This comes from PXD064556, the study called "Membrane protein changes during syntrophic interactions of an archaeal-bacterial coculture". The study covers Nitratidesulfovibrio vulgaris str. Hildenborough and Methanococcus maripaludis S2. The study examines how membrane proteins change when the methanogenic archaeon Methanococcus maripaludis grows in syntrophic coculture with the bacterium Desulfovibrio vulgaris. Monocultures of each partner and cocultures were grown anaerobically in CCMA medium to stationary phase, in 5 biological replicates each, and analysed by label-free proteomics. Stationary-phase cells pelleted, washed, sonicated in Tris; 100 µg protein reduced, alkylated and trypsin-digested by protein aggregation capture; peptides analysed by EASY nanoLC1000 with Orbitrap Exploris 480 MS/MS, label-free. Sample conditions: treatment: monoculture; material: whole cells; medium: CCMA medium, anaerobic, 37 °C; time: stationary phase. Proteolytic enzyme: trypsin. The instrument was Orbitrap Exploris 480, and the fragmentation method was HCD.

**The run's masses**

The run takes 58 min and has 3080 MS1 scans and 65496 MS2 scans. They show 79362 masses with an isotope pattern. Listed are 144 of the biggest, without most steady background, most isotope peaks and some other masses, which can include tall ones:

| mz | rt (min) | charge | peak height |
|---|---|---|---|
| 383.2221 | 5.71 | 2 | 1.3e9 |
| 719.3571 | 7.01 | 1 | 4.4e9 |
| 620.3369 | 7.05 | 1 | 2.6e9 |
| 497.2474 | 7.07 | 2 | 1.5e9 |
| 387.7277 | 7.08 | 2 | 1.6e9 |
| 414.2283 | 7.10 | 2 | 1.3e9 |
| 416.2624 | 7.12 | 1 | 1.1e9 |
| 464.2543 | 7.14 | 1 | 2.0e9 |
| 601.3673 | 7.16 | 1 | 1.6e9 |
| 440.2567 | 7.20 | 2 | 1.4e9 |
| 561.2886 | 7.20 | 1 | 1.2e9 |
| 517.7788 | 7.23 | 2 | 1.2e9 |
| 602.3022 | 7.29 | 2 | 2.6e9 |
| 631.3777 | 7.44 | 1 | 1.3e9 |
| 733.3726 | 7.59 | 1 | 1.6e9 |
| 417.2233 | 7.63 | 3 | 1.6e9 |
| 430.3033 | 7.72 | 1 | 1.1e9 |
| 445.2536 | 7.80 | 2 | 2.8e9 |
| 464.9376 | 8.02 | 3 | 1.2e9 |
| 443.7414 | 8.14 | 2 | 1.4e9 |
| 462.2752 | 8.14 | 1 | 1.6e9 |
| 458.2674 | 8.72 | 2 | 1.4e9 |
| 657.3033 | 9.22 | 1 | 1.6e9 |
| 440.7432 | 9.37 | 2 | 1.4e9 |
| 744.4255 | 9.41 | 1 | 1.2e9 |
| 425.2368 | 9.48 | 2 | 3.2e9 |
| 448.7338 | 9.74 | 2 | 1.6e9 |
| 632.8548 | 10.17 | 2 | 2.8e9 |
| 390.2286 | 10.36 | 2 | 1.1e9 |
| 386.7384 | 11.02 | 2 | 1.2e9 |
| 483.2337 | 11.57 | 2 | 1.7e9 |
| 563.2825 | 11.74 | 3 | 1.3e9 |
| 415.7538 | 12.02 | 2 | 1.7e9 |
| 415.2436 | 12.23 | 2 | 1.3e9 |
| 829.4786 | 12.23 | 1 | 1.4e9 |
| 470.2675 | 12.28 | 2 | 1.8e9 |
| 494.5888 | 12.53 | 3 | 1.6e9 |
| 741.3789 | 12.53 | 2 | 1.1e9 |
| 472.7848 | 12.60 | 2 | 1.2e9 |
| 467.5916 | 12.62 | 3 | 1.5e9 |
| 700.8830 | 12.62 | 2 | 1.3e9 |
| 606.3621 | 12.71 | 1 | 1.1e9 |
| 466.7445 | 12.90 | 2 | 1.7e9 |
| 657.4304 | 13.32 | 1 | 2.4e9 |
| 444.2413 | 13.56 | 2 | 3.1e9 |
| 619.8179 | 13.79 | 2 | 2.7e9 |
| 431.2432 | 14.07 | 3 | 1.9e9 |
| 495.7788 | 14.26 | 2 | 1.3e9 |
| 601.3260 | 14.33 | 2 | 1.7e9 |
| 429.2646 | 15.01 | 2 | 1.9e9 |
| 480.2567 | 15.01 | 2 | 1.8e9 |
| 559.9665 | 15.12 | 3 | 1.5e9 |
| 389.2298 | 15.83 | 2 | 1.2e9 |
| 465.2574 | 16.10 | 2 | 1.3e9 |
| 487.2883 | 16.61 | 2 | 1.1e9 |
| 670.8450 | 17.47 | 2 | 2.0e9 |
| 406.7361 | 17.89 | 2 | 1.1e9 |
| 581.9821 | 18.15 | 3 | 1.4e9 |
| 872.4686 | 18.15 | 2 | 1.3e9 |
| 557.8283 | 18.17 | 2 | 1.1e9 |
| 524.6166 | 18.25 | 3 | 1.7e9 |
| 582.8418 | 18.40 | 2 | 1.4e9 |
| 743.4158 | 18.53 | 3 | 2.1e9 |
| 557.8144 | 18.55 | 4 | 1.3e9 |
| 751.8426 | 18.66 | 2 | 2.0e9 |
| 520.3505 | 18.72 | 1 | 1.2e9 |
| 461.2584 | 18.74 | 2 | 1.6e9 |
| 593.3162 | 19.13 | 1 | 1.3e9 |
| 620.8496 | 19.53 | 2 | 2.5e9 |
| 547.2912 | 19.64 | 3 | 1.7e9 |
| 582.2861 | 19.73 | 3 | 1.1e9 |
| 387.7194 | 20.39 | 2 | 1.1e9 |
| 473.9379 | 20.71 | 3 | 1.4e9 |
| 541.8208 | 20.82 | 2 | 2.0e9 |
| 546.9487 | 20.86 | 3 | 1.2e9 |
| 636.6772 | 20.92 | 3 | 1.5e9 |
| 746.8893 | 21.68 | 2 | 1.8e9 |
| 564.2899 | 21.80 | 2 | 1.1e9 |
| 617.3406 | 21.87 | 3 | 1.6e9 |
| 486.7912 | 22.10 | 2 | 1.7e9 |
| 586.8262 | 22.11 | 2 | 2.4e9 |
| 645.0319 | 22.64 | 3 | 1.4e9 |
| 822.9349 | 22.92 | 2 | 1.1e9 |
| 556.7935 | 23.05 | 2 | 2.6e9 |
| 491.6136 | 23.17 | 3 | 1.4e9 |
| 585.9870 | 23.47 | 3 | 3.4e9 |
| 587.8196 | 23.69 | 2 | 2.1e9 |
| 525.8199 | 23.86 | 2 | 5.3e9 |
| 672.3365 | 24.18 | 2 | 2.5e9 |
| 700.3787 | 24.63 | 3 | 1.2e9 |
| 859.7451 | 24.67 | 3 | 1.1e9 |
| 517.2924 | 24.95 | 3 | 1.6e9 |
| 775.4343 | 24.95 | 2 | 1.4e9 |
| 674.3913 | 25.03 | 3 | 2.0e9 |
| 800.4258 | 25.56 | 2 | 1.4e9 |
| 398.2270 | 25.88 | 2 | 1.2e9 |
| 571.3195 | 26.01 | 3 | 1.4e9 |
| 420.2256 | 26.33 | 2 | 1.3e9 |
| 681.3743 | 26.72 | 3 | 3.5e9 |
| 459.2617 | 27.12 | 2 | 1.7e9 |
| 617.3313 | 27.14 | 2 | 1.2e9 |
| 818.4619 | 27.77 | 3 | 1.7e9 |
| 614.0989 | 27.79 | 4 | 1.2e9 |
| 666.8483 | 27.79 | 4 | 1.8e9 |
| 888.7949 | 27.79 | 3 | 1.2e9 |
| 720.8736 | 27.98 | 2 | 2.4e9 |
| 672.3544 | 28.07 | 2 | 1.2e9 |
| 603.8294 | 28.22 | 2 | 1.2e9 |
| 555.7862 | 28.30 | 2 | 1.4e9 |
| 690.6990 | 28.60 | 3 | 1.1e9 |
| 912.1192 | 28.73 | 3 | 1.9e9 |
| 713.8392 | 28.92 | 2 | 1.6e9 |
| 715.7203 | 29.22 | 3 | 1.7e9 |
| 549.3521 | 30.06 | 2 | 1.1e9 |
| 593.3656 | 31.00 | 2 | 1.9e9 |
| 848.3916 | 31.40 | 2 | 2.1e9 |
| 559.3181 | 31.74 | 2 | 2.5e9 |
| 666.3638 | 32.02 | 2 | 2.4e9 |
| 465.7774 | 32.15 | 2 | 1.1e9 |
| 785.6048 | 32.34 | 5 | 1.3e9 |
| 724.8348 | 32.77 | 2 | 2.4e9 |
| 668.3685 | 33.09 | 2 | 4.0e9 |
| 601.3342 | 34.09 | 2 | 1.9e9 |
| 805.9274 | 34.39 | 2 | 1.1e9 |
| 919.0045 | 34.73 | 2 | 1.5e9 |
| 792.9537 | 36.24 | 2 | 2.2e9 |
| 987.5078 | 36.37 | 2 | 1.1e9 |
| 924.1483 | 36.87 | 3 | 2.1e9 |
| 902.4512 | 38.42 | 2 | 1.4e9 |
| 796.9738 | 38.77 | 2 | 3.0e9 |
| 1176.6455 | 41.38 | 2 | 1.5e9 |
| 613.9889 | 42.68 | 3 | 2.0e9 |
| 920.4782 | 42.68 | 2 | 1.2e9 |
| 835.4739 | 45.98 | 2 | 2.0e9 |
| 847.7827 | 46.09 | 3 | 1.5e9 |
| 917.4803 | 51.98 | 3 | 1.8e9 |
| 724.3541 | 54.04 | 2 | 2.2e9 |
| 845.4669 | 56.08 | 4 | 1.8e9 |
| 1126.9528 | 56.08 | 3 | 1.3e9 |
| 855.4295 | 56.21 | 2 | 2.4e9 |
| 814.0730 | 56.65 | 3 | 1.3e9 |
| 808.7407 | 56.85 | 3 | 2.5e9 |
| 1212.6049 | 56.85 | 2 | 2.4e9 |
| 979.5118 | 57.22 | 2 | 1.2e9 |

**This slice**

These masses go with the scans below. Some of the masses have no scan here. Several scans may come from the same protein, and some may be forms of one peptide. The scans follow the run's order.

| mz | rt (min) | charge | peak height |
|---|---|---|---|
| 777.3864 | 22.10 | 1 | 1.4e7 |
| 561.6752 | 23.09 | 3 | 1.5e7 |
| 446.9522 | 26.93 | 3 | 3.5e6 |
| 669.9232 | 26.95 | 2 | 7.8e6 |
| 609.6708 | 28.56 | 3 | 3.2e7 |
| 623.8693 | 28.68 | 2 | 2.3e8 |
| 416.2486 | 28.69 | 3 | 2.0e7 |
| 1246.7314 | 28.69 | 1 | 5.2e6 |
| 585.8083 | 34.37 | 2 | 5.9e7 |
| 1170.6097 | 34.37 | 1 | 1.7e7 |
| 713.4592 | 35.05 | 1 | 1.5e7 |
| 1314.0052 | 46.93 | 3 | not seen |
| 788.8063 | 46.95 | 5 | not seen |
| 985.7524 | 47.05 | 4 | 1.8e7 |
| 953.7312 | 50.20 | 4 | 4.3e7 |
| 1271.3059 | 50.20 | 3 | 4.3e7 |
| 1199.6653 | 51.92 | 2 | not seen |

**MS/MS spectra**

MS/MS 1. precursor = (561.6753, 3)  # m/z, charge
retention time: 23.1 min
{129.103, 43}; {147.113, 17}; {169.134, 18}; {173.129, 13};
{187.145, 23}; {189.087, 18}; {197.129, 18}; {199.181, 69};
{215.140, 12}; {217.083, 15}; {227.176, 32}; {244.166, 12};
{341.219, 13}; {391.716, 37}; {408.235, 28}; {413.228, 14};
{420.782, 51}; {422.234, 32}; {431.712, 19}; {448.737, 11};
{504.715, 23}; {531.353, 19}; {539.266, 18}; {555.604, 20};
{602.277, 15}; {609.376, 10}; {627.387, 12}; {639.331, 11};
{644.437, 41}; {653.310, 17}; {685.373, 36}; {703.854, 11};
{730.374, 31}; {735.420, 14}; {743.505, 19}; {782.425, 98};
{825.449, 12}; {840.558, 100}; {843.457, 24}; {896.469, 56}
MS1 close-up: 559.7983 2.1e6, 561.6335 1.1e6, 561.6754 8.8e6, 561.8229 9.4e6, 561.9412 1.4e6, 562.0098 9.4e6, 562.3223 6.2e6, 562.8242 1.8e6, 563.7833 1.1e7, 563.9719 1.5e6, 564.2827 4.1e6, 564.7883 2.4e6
Ranking:
#1 SEKEQKIPVIVATLK, secure
Interpreted peaks: y8 840.558; y8^2+ 420.782; y1-18 129.103; y6 644.437; b7^2+ 422.234; b6 730.374; b7 843.457; y7 743.505; y5 531.353; a2 189.087; y1 147.113; b5 602.277; b2 217.083; b7-18^2+ 413.228; b7-18 825.449
Looks chimeric with: LINPPMNVPK (2+, m/z 561.82): b2 227.176; y2 244.166; b3 341.219; y6 685.373; y7 782.425; y8 896.469

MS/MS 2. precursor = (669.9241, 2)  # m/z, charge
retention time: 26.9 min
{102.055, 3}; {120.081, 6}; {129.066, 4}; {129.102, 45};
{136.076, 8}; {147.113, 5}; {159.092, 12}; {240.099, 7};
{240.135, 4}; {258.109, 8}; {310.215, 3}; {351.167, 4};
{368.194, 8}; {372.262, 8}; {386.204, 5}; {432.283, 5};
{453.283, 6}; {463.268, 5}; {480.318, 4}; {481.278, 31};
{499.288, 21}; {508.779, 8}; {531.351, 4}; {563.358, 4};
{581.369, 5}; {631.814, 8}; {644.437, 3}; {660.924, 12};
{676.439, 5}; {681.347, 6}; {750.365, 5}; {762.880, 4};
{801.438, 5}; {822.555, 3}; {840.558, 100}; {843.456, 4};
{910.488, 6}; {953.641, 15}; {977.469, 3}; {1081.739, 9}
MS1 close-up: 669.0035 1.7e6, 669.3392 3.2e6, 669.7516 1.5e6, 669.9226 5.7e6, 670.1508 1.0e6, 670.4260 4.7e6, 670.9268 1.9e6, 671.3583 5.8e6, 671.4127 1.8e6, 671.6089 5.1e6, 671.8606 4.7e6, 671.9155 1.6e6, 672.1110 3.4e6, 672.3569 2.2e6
Against scan 1, this peptide measures about 344.17 Da lighter. Shared peaks include that scan's y1, y5, y6 and y8. Moved by the same mass: scan 1's b5 to 258.109 (b2 here), b6 to 386.204 (b3 here), b7 to 499.288 (b4 here).
Ranking:
#1 EQKIPVIVATLK, secure
Interpreted peaks: y8 840.558; y1-18 129.102; b4-18 481.278; b4 499.288; y9 953.641; p-18^2+ 660.924; y10 1081.739; b2 258.109; b3-18 368.194; b2-18 240.099; y1 147.113; y4 432.283; b3 386.204; int PVIVAT 581.369; y5 531.351; int PVIVA 480.318; y6 644.437; int IPV 310.215; y8-18 822.555; a1 102.055

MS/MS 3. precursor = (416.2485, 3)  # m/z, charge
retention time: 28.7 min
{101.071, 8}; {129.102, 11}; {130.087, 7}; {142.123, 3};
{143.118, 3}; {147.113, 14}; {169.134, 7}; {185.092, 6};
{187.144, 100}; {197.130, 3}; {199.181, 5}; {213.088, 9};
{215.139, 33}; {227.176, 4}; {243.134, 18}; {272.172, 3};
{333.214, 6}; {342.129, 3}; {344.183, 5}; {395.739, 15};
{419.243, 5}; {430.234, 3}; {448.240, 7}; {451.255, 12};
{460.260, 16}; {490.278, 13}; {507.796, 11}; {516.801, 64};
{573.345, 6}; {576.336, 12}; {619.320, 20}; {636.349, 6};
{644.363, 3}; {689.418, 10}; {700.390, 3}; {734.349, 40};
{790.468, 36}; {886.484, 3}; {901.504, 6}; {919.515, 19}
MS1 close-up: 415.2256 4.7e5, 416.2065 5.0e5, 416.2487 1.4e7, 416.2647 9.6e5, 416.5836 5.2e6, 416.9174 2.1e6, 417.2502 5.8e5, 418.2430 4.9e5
Ranking:
#1 TILETLKDSVK, secure
Interpreted peaks: a2 187.144; y9^2+ 516.801; y7 790.468; b2 215.139; y8 919.515; int LE 243.134; y8^2+ 460.260; y7^2+ 395.739; y1 147.113; y8-18^2+ 451.255; y5 576.336; y1-18 129.102; y9-18^2+ 507.796; y6 689.418; y1-17 130.087; y4 448.240; y3 333.214; y10^2+ 573.345; y8-18 901.504; int LET 344.183; int IL-28 199.181; int IL 227.176; b2-18 197.130; y4-18 430.234

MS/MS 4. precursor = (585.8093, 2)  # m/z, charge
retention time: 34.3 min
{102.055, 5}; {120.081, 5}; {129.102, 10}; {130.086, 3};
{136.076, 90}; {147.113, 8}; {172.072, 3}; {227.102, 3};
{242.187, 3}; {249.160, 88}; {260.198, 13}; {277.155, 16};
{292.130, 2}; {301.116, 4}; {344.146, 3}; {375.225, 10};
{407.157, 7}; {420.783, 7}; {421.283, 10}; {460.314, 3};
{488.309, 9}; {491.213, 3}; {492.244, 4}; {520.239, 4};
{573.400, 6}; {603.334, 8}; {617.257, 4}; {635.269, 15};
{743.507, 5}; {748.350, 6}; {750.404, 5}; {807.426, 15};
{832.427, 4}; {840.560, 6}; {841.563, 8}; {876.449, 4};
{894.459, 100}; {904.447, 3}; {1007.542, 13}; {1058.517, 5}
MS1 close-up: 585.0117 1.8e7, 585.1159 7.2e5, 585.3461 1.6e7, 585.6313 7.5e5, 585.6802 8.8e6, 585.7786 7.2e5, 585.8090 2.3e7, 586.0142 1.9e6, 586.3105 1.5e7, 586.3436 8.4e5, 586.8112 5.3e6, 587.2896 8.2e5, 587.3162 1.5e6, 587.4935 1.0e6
Ranking:
#1 YLSGFDLDLK, secure
Interpreted peaks: y8 894.459; imm. Y 136.076; a2 249.160; b2 277.155; y7 807.426; y9 1007.542; y2 260.198; y1-18 129.102; y3 375.225; y4 488.309; y1 147.113; y5 603.334; int SGFD 407.157; y6 750.404; imm. F 120.081; y8-18 876.449; int DLD 344.146; y1-17 130.086; int FDLD 491.213; y2-18 242.187; int SGF 292.130
Looks chimeric with: NGELKIEEPGLLTLVK (3+, m/z 585.01): b2 172.072; b3 301.116; y4 460.314; y5 573.400; y7 743.507; y8 840.560

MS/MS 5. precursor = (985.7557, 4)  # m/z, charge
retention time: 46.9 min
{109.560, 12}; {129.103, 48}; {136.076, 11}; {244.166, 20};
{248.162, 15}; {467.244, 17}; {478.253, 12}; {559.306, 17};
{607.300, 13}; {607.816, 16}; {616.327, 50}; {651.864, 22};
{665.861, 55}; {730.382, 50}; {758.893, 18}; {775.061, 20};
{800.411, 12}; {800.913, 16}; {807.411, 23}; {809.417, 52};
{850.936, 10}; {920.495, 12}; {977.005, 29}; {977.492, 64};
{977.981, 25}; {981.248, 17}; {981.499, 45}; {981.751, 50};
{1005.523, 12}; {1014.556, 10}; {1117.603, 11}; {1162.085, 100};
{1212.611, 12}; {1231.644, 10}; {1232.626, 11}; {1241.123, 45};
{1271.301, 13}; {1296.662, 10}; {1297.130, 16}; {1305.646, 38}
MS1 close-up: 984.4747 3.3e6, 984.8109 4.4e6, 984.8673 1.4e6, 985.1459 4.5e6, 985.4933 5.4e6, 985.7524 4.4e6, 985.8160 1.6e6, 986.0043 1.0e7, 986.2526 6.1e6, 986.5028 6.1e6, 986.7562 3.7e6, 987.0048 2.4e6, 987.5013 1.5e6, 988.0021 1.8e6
Ranking:
#1 KSGFERLDIANVEGTPSEIFNDTEKELLSIETETK, probable
Interpreted peaks: y20^2+ 1162.085; b12^2+ 665.861; b15^2+ 809.417; b13^2+ 730.382; b11^2+ 616.327; p-17^4+ isotope 981.751; y1-18 129.103; p-17^4+ 981.499; y22^2+ 1241.123; y23^2+ 1305.646; y7 807.411; y20^3+ 775.061; b14^2+ 758.893; p-18^4+ 981.248; b8^2+ 467.244; b10^2+ 559.306; b11-17^2+ 607.816; b15-18^2+ isotope 800.913; y23-17^2+ 1297.130; y2 248.162; y5 607.300; y34^3+ 1271.301; y8 920.495; y21^2+ 1212.611; y4 478.253; b15-18^2+ 800.411; y17^2+ 1005.523; b10 1117.603; b11 1231.644

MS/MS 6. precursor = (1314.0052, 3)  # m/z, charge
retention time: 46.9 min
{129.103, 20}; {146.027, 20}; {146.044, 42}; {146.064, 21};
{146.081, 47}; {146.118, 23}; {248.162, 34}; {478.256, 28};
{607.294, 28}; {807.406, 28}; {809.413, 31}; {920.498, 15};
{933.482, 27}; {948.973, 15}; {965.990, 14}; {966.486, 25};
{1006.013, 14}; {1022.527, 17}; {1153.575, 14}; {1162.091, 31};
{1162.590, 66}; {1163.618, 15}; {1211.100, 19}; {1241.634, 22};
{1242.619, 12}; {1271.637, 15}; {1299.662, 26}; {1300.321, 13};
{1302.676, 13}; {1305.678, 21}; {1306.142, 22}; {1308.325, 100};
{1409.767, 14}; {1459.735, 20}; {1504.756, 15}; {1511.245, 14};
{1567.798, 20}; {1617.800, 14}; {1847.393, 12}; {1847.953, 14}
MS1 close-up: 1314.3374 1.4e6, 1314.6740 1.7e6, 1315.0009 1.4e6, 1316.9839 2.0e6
The same neutral mass as scan 5, at another charge and at about the same time. Recurring here: that scan's b15^2+, y2, y4, y5, y7, y8 and y20^2+.
Ranking:
#1 KSGFERLDIANVEGTPSEIFNDTEKELLSIETETK, probable
Interpreted peaks: p-17^3+ 1308.325; y20^2+ isotope 1162.590; y2 248.162; b15^2+ 809.413; y20^2+ 1162.091; y4 478.256; y7 807.406; y5 607.294; b8 933.482; b18^2+ isotope 966.486; b13 1459.735; y1-18 129.103; b19^2+ 1022.527; y8 920.498; y16^2+ 948.973; b18^2+ 965.990; y20-17^2+ 1153.575; b15 1617.800

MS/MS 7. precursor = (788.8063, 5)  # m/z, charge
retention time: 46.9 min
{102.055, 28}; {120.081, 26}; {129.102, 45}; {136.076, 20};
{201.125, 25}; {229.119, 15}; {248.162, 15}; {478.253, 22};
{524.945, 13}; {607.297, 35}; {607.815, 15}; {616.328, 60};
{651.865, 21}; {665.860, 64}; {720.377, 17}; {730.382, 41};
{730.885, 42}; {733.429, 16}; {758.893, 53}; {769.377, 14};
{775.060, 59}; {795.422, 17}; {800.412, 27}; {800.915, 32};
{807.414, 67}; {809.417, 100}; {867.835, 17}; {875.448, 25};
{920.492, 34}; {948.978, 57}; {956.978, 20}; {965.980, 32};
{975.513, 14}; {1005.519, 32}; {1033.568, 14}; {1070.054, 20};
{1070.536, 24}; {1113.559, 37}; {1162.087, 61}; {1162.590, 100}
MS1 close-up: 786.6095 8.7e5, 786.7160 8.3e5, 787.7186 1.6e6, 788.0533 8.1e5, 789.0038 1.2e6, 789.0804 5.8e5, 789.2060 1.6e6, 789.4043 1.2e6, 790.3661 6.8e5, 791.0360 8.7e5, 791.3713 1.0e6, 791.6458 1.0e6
The same neutral mass as scan 6, at another charge and at about the same time. The peaks in common include that scan's b18^2+, y2, y4, y5, y7, y8, y16^2+ and y20^2+.
Ranking:
#1 KSGFERLDIANVEGTPSEIFNDTEKELLSIETETK, secure
Interpreted peaks: b15^2+ 809.417; y20^2+ isotope 1162.590; y7 807.414; b12^2+ 665.860; y20^2+ 1162.087; b11^2+ 616.328; y20^3+ 775.060; y16^2+ 948.978; b14^2+ 758.893; y1-18 129.102; b13^2+ isotope 730.885; b13^2+ 730.382; y19^2+ 1113.559; y5 607.297; y8 920.492; b18^2+ 965.980; y17^2+ 1005.519; b15-17^2+ 800.915; imm. E 102.055; b15-18^2+ 800.412; imm. F 120.081; y15^2+ 875.448; int LS 201.125; y4 478.253; b18-18^2+ 956.978; y18^2+ 1070.054; y6 720.377; y2 248.162; b11-17^2+ 607.815; int LD 229.119; y9 1033.568

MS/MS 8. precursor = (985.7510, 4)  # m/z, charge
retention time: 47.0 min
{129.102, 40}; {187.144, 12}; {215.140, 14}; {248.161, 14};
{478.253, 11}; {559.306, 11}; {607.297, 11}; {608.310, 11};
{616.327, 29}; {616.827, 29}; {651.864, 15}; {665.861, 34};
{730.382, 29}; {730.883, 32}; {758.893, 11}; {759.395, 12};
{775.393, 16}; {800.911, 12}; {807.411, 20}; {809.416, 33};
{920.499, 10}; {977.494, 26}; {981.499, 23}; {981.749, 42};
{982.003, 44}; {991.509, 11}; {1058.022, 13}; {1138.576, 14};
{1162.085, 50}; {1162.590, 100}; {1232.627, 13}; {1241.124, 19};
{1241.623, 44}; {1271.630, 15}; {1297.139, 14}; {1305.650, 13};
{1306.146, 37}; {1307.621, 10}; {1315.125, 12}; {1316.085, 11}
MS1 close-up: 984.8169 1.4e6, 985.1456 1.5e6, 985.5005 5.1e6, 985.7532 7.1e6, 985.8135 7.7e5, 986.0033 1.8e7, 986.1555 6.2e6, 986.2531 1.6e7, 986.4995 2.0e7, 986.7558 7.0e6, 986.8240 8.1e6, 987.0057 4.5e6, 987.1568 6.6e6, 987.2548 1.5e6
The same precursor as scan 5 and at about the same time. The peaks in common include scan 5's y2, y4, y5, y7, y8, y20^2+, y22^2+ and y23^2+.
Ranking:
#1 KSGFERLDIANVEGTPSEIFNDTEKELLSIETETK, probable
Interpreted peaks: y20^2+ isotope 1162.590; y20^2+ 1162.085; y22^2+ isotope 1241.623; p-17^4+ 2nd isotope 982.003; p-17^4+ isotope 981.749; y1-18 129.102; y23^2+ isotope 1306.146; b12^2+ 665.861; b15^2+ 809.416; b13^2+ isotope 730.883; b11^2+ isotope 616.827; b11^2+ 616.327; b13^2+ 730.382; p-17^4+ 981.499; y7 807.411; y22^2+ 1241.124; y2 248.161; y23-17^2+ 1297.139; y23^2+ 1305.650; b14^2+ isotope 759.395; b15-17^2+ 800.911; b14^2+ 758.893; b10^2+ 559.306; y5 607.297; y4 478.253; y8 920.499

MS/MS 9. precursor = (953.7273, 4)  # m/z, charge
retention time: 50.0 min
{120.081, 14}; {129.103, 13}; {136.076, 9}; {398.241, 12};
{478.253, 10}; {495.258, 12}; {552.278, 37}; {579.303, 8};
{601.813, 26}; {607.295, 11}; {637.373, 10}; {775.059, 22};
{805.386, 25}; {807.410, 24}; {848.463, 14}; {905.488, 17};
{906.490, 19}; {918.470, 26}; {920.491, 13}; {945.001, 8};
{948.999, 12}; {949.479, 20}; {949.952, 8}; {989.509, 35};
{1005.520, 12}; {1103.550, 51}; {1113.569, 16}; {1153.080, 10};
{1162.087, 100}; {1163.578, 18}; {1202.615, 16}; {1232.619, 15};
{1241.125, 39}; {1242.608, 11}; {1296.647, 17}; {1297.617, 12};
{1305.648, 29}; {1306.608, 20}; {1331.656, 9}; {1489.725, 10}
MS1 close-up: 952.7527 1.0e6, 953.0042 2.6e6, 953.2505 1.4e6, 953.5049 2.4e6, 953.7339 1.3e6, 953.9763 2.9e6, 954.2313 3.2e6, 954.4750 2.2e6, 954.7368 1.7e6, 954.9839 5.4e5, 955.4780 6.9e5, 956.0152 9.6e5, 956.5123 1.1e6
Relative to scan 8, the neutral mass is about 128.09 Da lighter. Shared peaks include that scan's y4, y5, y7, y8, y20^2+, y22^2+ and y23^2+. Moved by the same mass, divided by the ion's charge: that scan's b10^2+ to 495.258 (b9^2+ here), b11^2+ to 552.278 (b10^2+ here), b12^2+ to 601.813 (b11^2+ here).
Ranking:
#1 SGFERLDIANVEGTPSEIFNDTEKELLSIETETK, probable
Interpreted peaks: y20^2+ 1162.087; b10 1103.550; y22^2+ 1241.125; b10^2+ 552.278; b9 989.509; y23^2+ 1305.648; b8 918.470; b11^2+ 601.813; b7 805.386; y7 807.410; y20^3+ 775.059; p-17^4+ 949.479; y23-18^2+ 1296.647; y19^2+ 1113.569; b11 1202.615; y22-17^2+ 1232.619; imm. F 120.081; y8 920.491; y1-18 129.103; y17^2+ 1005.520; b9^2+ 495.258; y5 607.295; b14 1489.725; y20-18^2+ 1153.080; y4 478.253; b12 1331.656; b18-17^2+ 949.952
Looks chimeric with: MGPEQVEEVAKKMVEEIKPDFIVYIGPNPAAPGPK (4+, m/z 952.75): y4 398.241; y7 637.373; y9 848.463; y10 905.488

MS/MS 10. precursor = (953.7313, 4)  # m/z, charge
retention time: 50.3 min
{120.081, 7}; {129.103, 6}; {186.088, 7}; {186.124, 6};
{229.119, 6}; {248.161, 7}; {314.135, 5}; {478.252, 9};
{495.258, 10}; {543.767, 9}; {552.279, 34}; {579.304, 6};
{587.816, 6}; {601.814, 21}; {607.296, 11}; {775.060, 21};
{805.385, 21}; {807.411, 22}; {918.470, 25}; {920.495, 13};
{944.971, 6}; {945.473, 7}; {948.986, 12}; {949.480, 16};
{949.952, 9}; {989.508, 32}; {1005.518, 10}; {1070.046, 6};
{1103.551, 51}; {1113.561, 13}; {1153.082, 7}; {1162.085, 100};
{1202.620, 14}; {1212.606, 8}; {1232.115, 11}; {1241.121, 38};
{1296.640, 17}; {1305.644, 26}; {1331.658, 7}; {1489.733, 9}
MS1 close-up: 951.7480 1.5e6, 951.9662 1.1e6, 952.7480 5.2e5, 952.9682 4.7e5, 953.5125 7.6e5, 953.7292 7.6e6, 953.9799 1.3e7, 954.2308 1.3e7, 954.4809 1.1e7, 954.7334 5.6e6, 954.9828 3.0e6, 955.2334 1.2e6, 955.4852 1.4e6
Same precursor as scan 9 and at about the same time. The peaks in common include scan 9's y7, y8, y17^2+, y19^2+, y20^2+, y20^3+, y22^2+ and y23^2+.
Ranking:
#1 SGFERLDIANVEGTPSEIFNDTEKELLSIETETK, secure
Interpreted peaks: y20^2+ 1162.085; b10 1103.551; y22^2+ 1241.121; b10^2+ 552.279; b9 989.508; y23^2+ 1305.644; b8 918.470; y7 807.411; y20^3+ 775.060; b7 805.385; b11^2+ 601.814; y23-18^2+ 1296.640; y16^2+ isotope 949.480; b11 1202.620; y8 920.495; y19^2+ 1113.561; y16^2+ 948.986; y5 607.296; y22-18^2+ 1232.115; b9^2+ 495.258; y17^2+ 1005.518; y4 478.252; b10-17^2+ 543.767; b14 1489.733; y21^2+ 1212.606; b12 1331.658; imm. F 120.081; y2 248.161; y20-18^2+ 1153.082; int AN 186.088; y1-18 129.103; int LD 229.119; y18^2+ 1070.046; int PSE 314.135

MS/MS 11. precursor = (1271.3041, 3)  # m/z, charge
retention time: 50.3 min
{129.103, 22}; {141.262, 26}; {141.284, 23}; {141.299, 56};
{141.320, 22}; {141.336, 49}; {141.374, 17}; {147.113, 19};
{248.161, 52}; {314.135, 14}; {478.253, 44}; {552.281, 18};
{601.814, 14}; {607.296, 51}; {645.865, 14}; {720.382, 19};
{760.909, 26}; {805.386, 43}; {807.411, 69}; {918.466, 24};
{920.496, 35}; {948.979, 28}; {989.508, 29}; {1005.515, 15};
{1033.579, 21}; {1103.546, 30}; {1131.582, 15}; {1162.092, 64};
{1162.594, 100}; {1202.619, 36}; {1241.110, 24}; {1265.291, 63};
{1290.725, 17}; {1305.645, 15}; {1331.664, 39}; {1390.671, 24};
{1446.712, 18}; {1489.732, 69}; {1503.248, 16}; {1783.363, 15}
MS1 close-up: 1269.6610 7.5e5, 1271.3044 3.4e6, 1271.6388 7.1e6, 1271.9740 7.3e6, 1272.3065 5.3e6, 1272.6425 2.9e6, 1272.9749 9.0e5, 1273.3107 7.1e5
Same neutral mass as scan 10, at another charge and at about the same time. The peaks in common include that scan's y5, y7, y8, y16^2+, y17^2+, y20^2+, y22^2+ and y23^2+.
Ranking:
#1 SGFERLDIANVEGTPSEIFNDTEKELLSIETETK, secure
Interpreted peaks: y20^2+ isotope 1162.594; b14 1489.732; y7 807.411; y20^2+ 1162.092; p-18^3+ 1265.291; y2 248.161; y5 607.296; y4 478.253; b7 805.386; b12 1331.664; b11 1202.619; y8 920.496; b10 1103.546; b9 989.508; y16^2+ 948.979; y13^2+ 760.909; b8 918.466; y22^2+ 1241.110; y1-18 129.103; y9 1033.579; y6 720.382; y1 147.113; b26^2+ 1446.712; b10^2+ 552.281; y11 1290.725; b27^2+ 1503.248; y23^2+ 1305.645; y17^2+ 1005.515; b11^2+ 601.814; int PSE 314.135; y11^2+ 645.865

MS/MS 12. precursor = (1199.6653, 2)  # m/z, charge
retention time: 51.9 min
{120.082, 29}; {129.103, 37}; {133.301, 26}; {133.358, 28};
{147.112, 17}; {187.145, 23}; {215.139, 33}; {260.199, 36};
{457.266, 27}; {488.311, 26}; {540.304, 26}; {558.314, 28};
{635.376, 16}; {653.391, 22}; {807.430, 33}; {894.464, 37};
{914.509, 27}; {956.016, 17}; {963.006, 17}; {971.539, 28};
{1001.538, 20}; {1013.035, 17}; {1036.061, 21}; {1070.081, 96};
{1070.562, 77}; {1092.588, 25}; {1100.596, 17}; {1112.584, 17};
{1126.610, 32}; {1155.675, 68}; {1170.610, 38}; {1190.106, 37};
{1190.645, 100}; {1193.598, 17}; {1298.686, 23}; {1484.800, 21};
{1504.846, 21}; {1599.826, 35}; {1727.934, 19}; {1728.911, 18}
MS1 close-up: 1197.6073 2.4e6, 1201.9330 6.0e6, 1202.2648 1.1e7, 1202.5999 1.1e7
Relative to scan 3, this peptide measures about 1151.59 Da heavier. Recurring here: that scan's b2 and y1. Shifted by that mass, divided by the ion's charge: that scan's y3 to 1484.800 (y13 here), y4 to 1599.826 (y14 here), y5 to 1727.934 (y15 here), y7^2+ to 971.539 (y17^2+ here), y8^2+ to 1036.061 (y18^2+ here).
Ranking:
#1 TILETLKDSVKYLSGFDLDLK, secure
Interpreted peaks: p-18^2+ 1190.645; b19^2+ 1070.081; y10 1170.610; y1-18 129.103; y8 894.464; y2 260.199; y14 1599.826; y7 807.430; b2 215.139; b20^2+ 1126.610; imm. F 120.082; b5 558.314; y17^2+ 971.539; b4 457.266; b8 914.509; b5-18 540.304; y4 488.311; y19^2+ 1092.588; y11 1298.686; a2 187.145; b6-18 653.391; y18^2+ 1036.061; y13 1484.800; b13 1504.846; b9 1001.538; y15 1727.934; y1 147.112; y17-17^2+ 963.006; b17^2+ 956.016

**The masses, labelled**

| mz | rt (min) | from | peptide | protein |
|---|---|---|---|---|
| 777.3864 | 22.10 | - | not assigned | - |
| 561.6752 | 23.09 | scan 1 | SEKEQKIPVIVATLK | atpI |
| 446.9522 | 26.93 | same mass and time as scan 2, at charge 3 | EQKIPVIVATLK | atpI |
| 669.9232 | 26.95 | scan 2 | EQKIPVIVATLK | atpI |
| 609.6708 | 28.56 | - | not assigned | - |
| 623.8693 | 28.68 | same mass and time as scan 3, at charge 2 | TILETLKDSVK | atpI |
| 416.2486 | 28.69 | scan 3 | TILETLKDSVK | atpI |
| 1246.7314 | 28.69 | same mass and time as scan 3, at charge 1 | TILETLKDSVK | atpI |
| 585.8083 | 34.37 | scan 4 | YLSGFDLDLK | atpI |
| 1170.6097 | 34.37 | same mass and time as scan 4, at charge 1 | YLSGFDLDLK | atpI |
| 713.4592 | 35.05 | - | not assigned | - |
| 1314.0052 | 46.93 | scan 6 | KSGFERLDIANVEGTPSEIFNDTEKELLSIETETK | atpI |
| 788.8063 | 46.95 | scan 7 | KSGFERLDIANVEGTPSEIFNDTEKELLSIETETK | atpI |
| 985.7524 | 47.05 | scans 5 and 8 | KSGFERLDIANVEGTPSEIFNDTEKELLSIETETK | atpI |
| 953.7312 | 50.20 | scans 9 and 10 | SGFERLDIANVEGTPSEIFNDTEKELLSIETETK | atpI |
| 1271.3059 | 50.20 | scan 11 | SGFERLDIANVEGTPSEIFNDTEKELLSIETETK | atpI |
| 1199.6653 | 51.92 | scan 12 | TILETLKDSVKYLSGFDLDLK | atpI |

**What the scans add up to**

- Scans 1, 2, 3, 4, 5, 6, 7, 8, 9, 10, 11 and 12: 7 peptides of A-type ATP synthase subunit I (atpI, Q6LYF2). These scans cover residues 138-158, 204-218 and 230-264 of its 686 residues.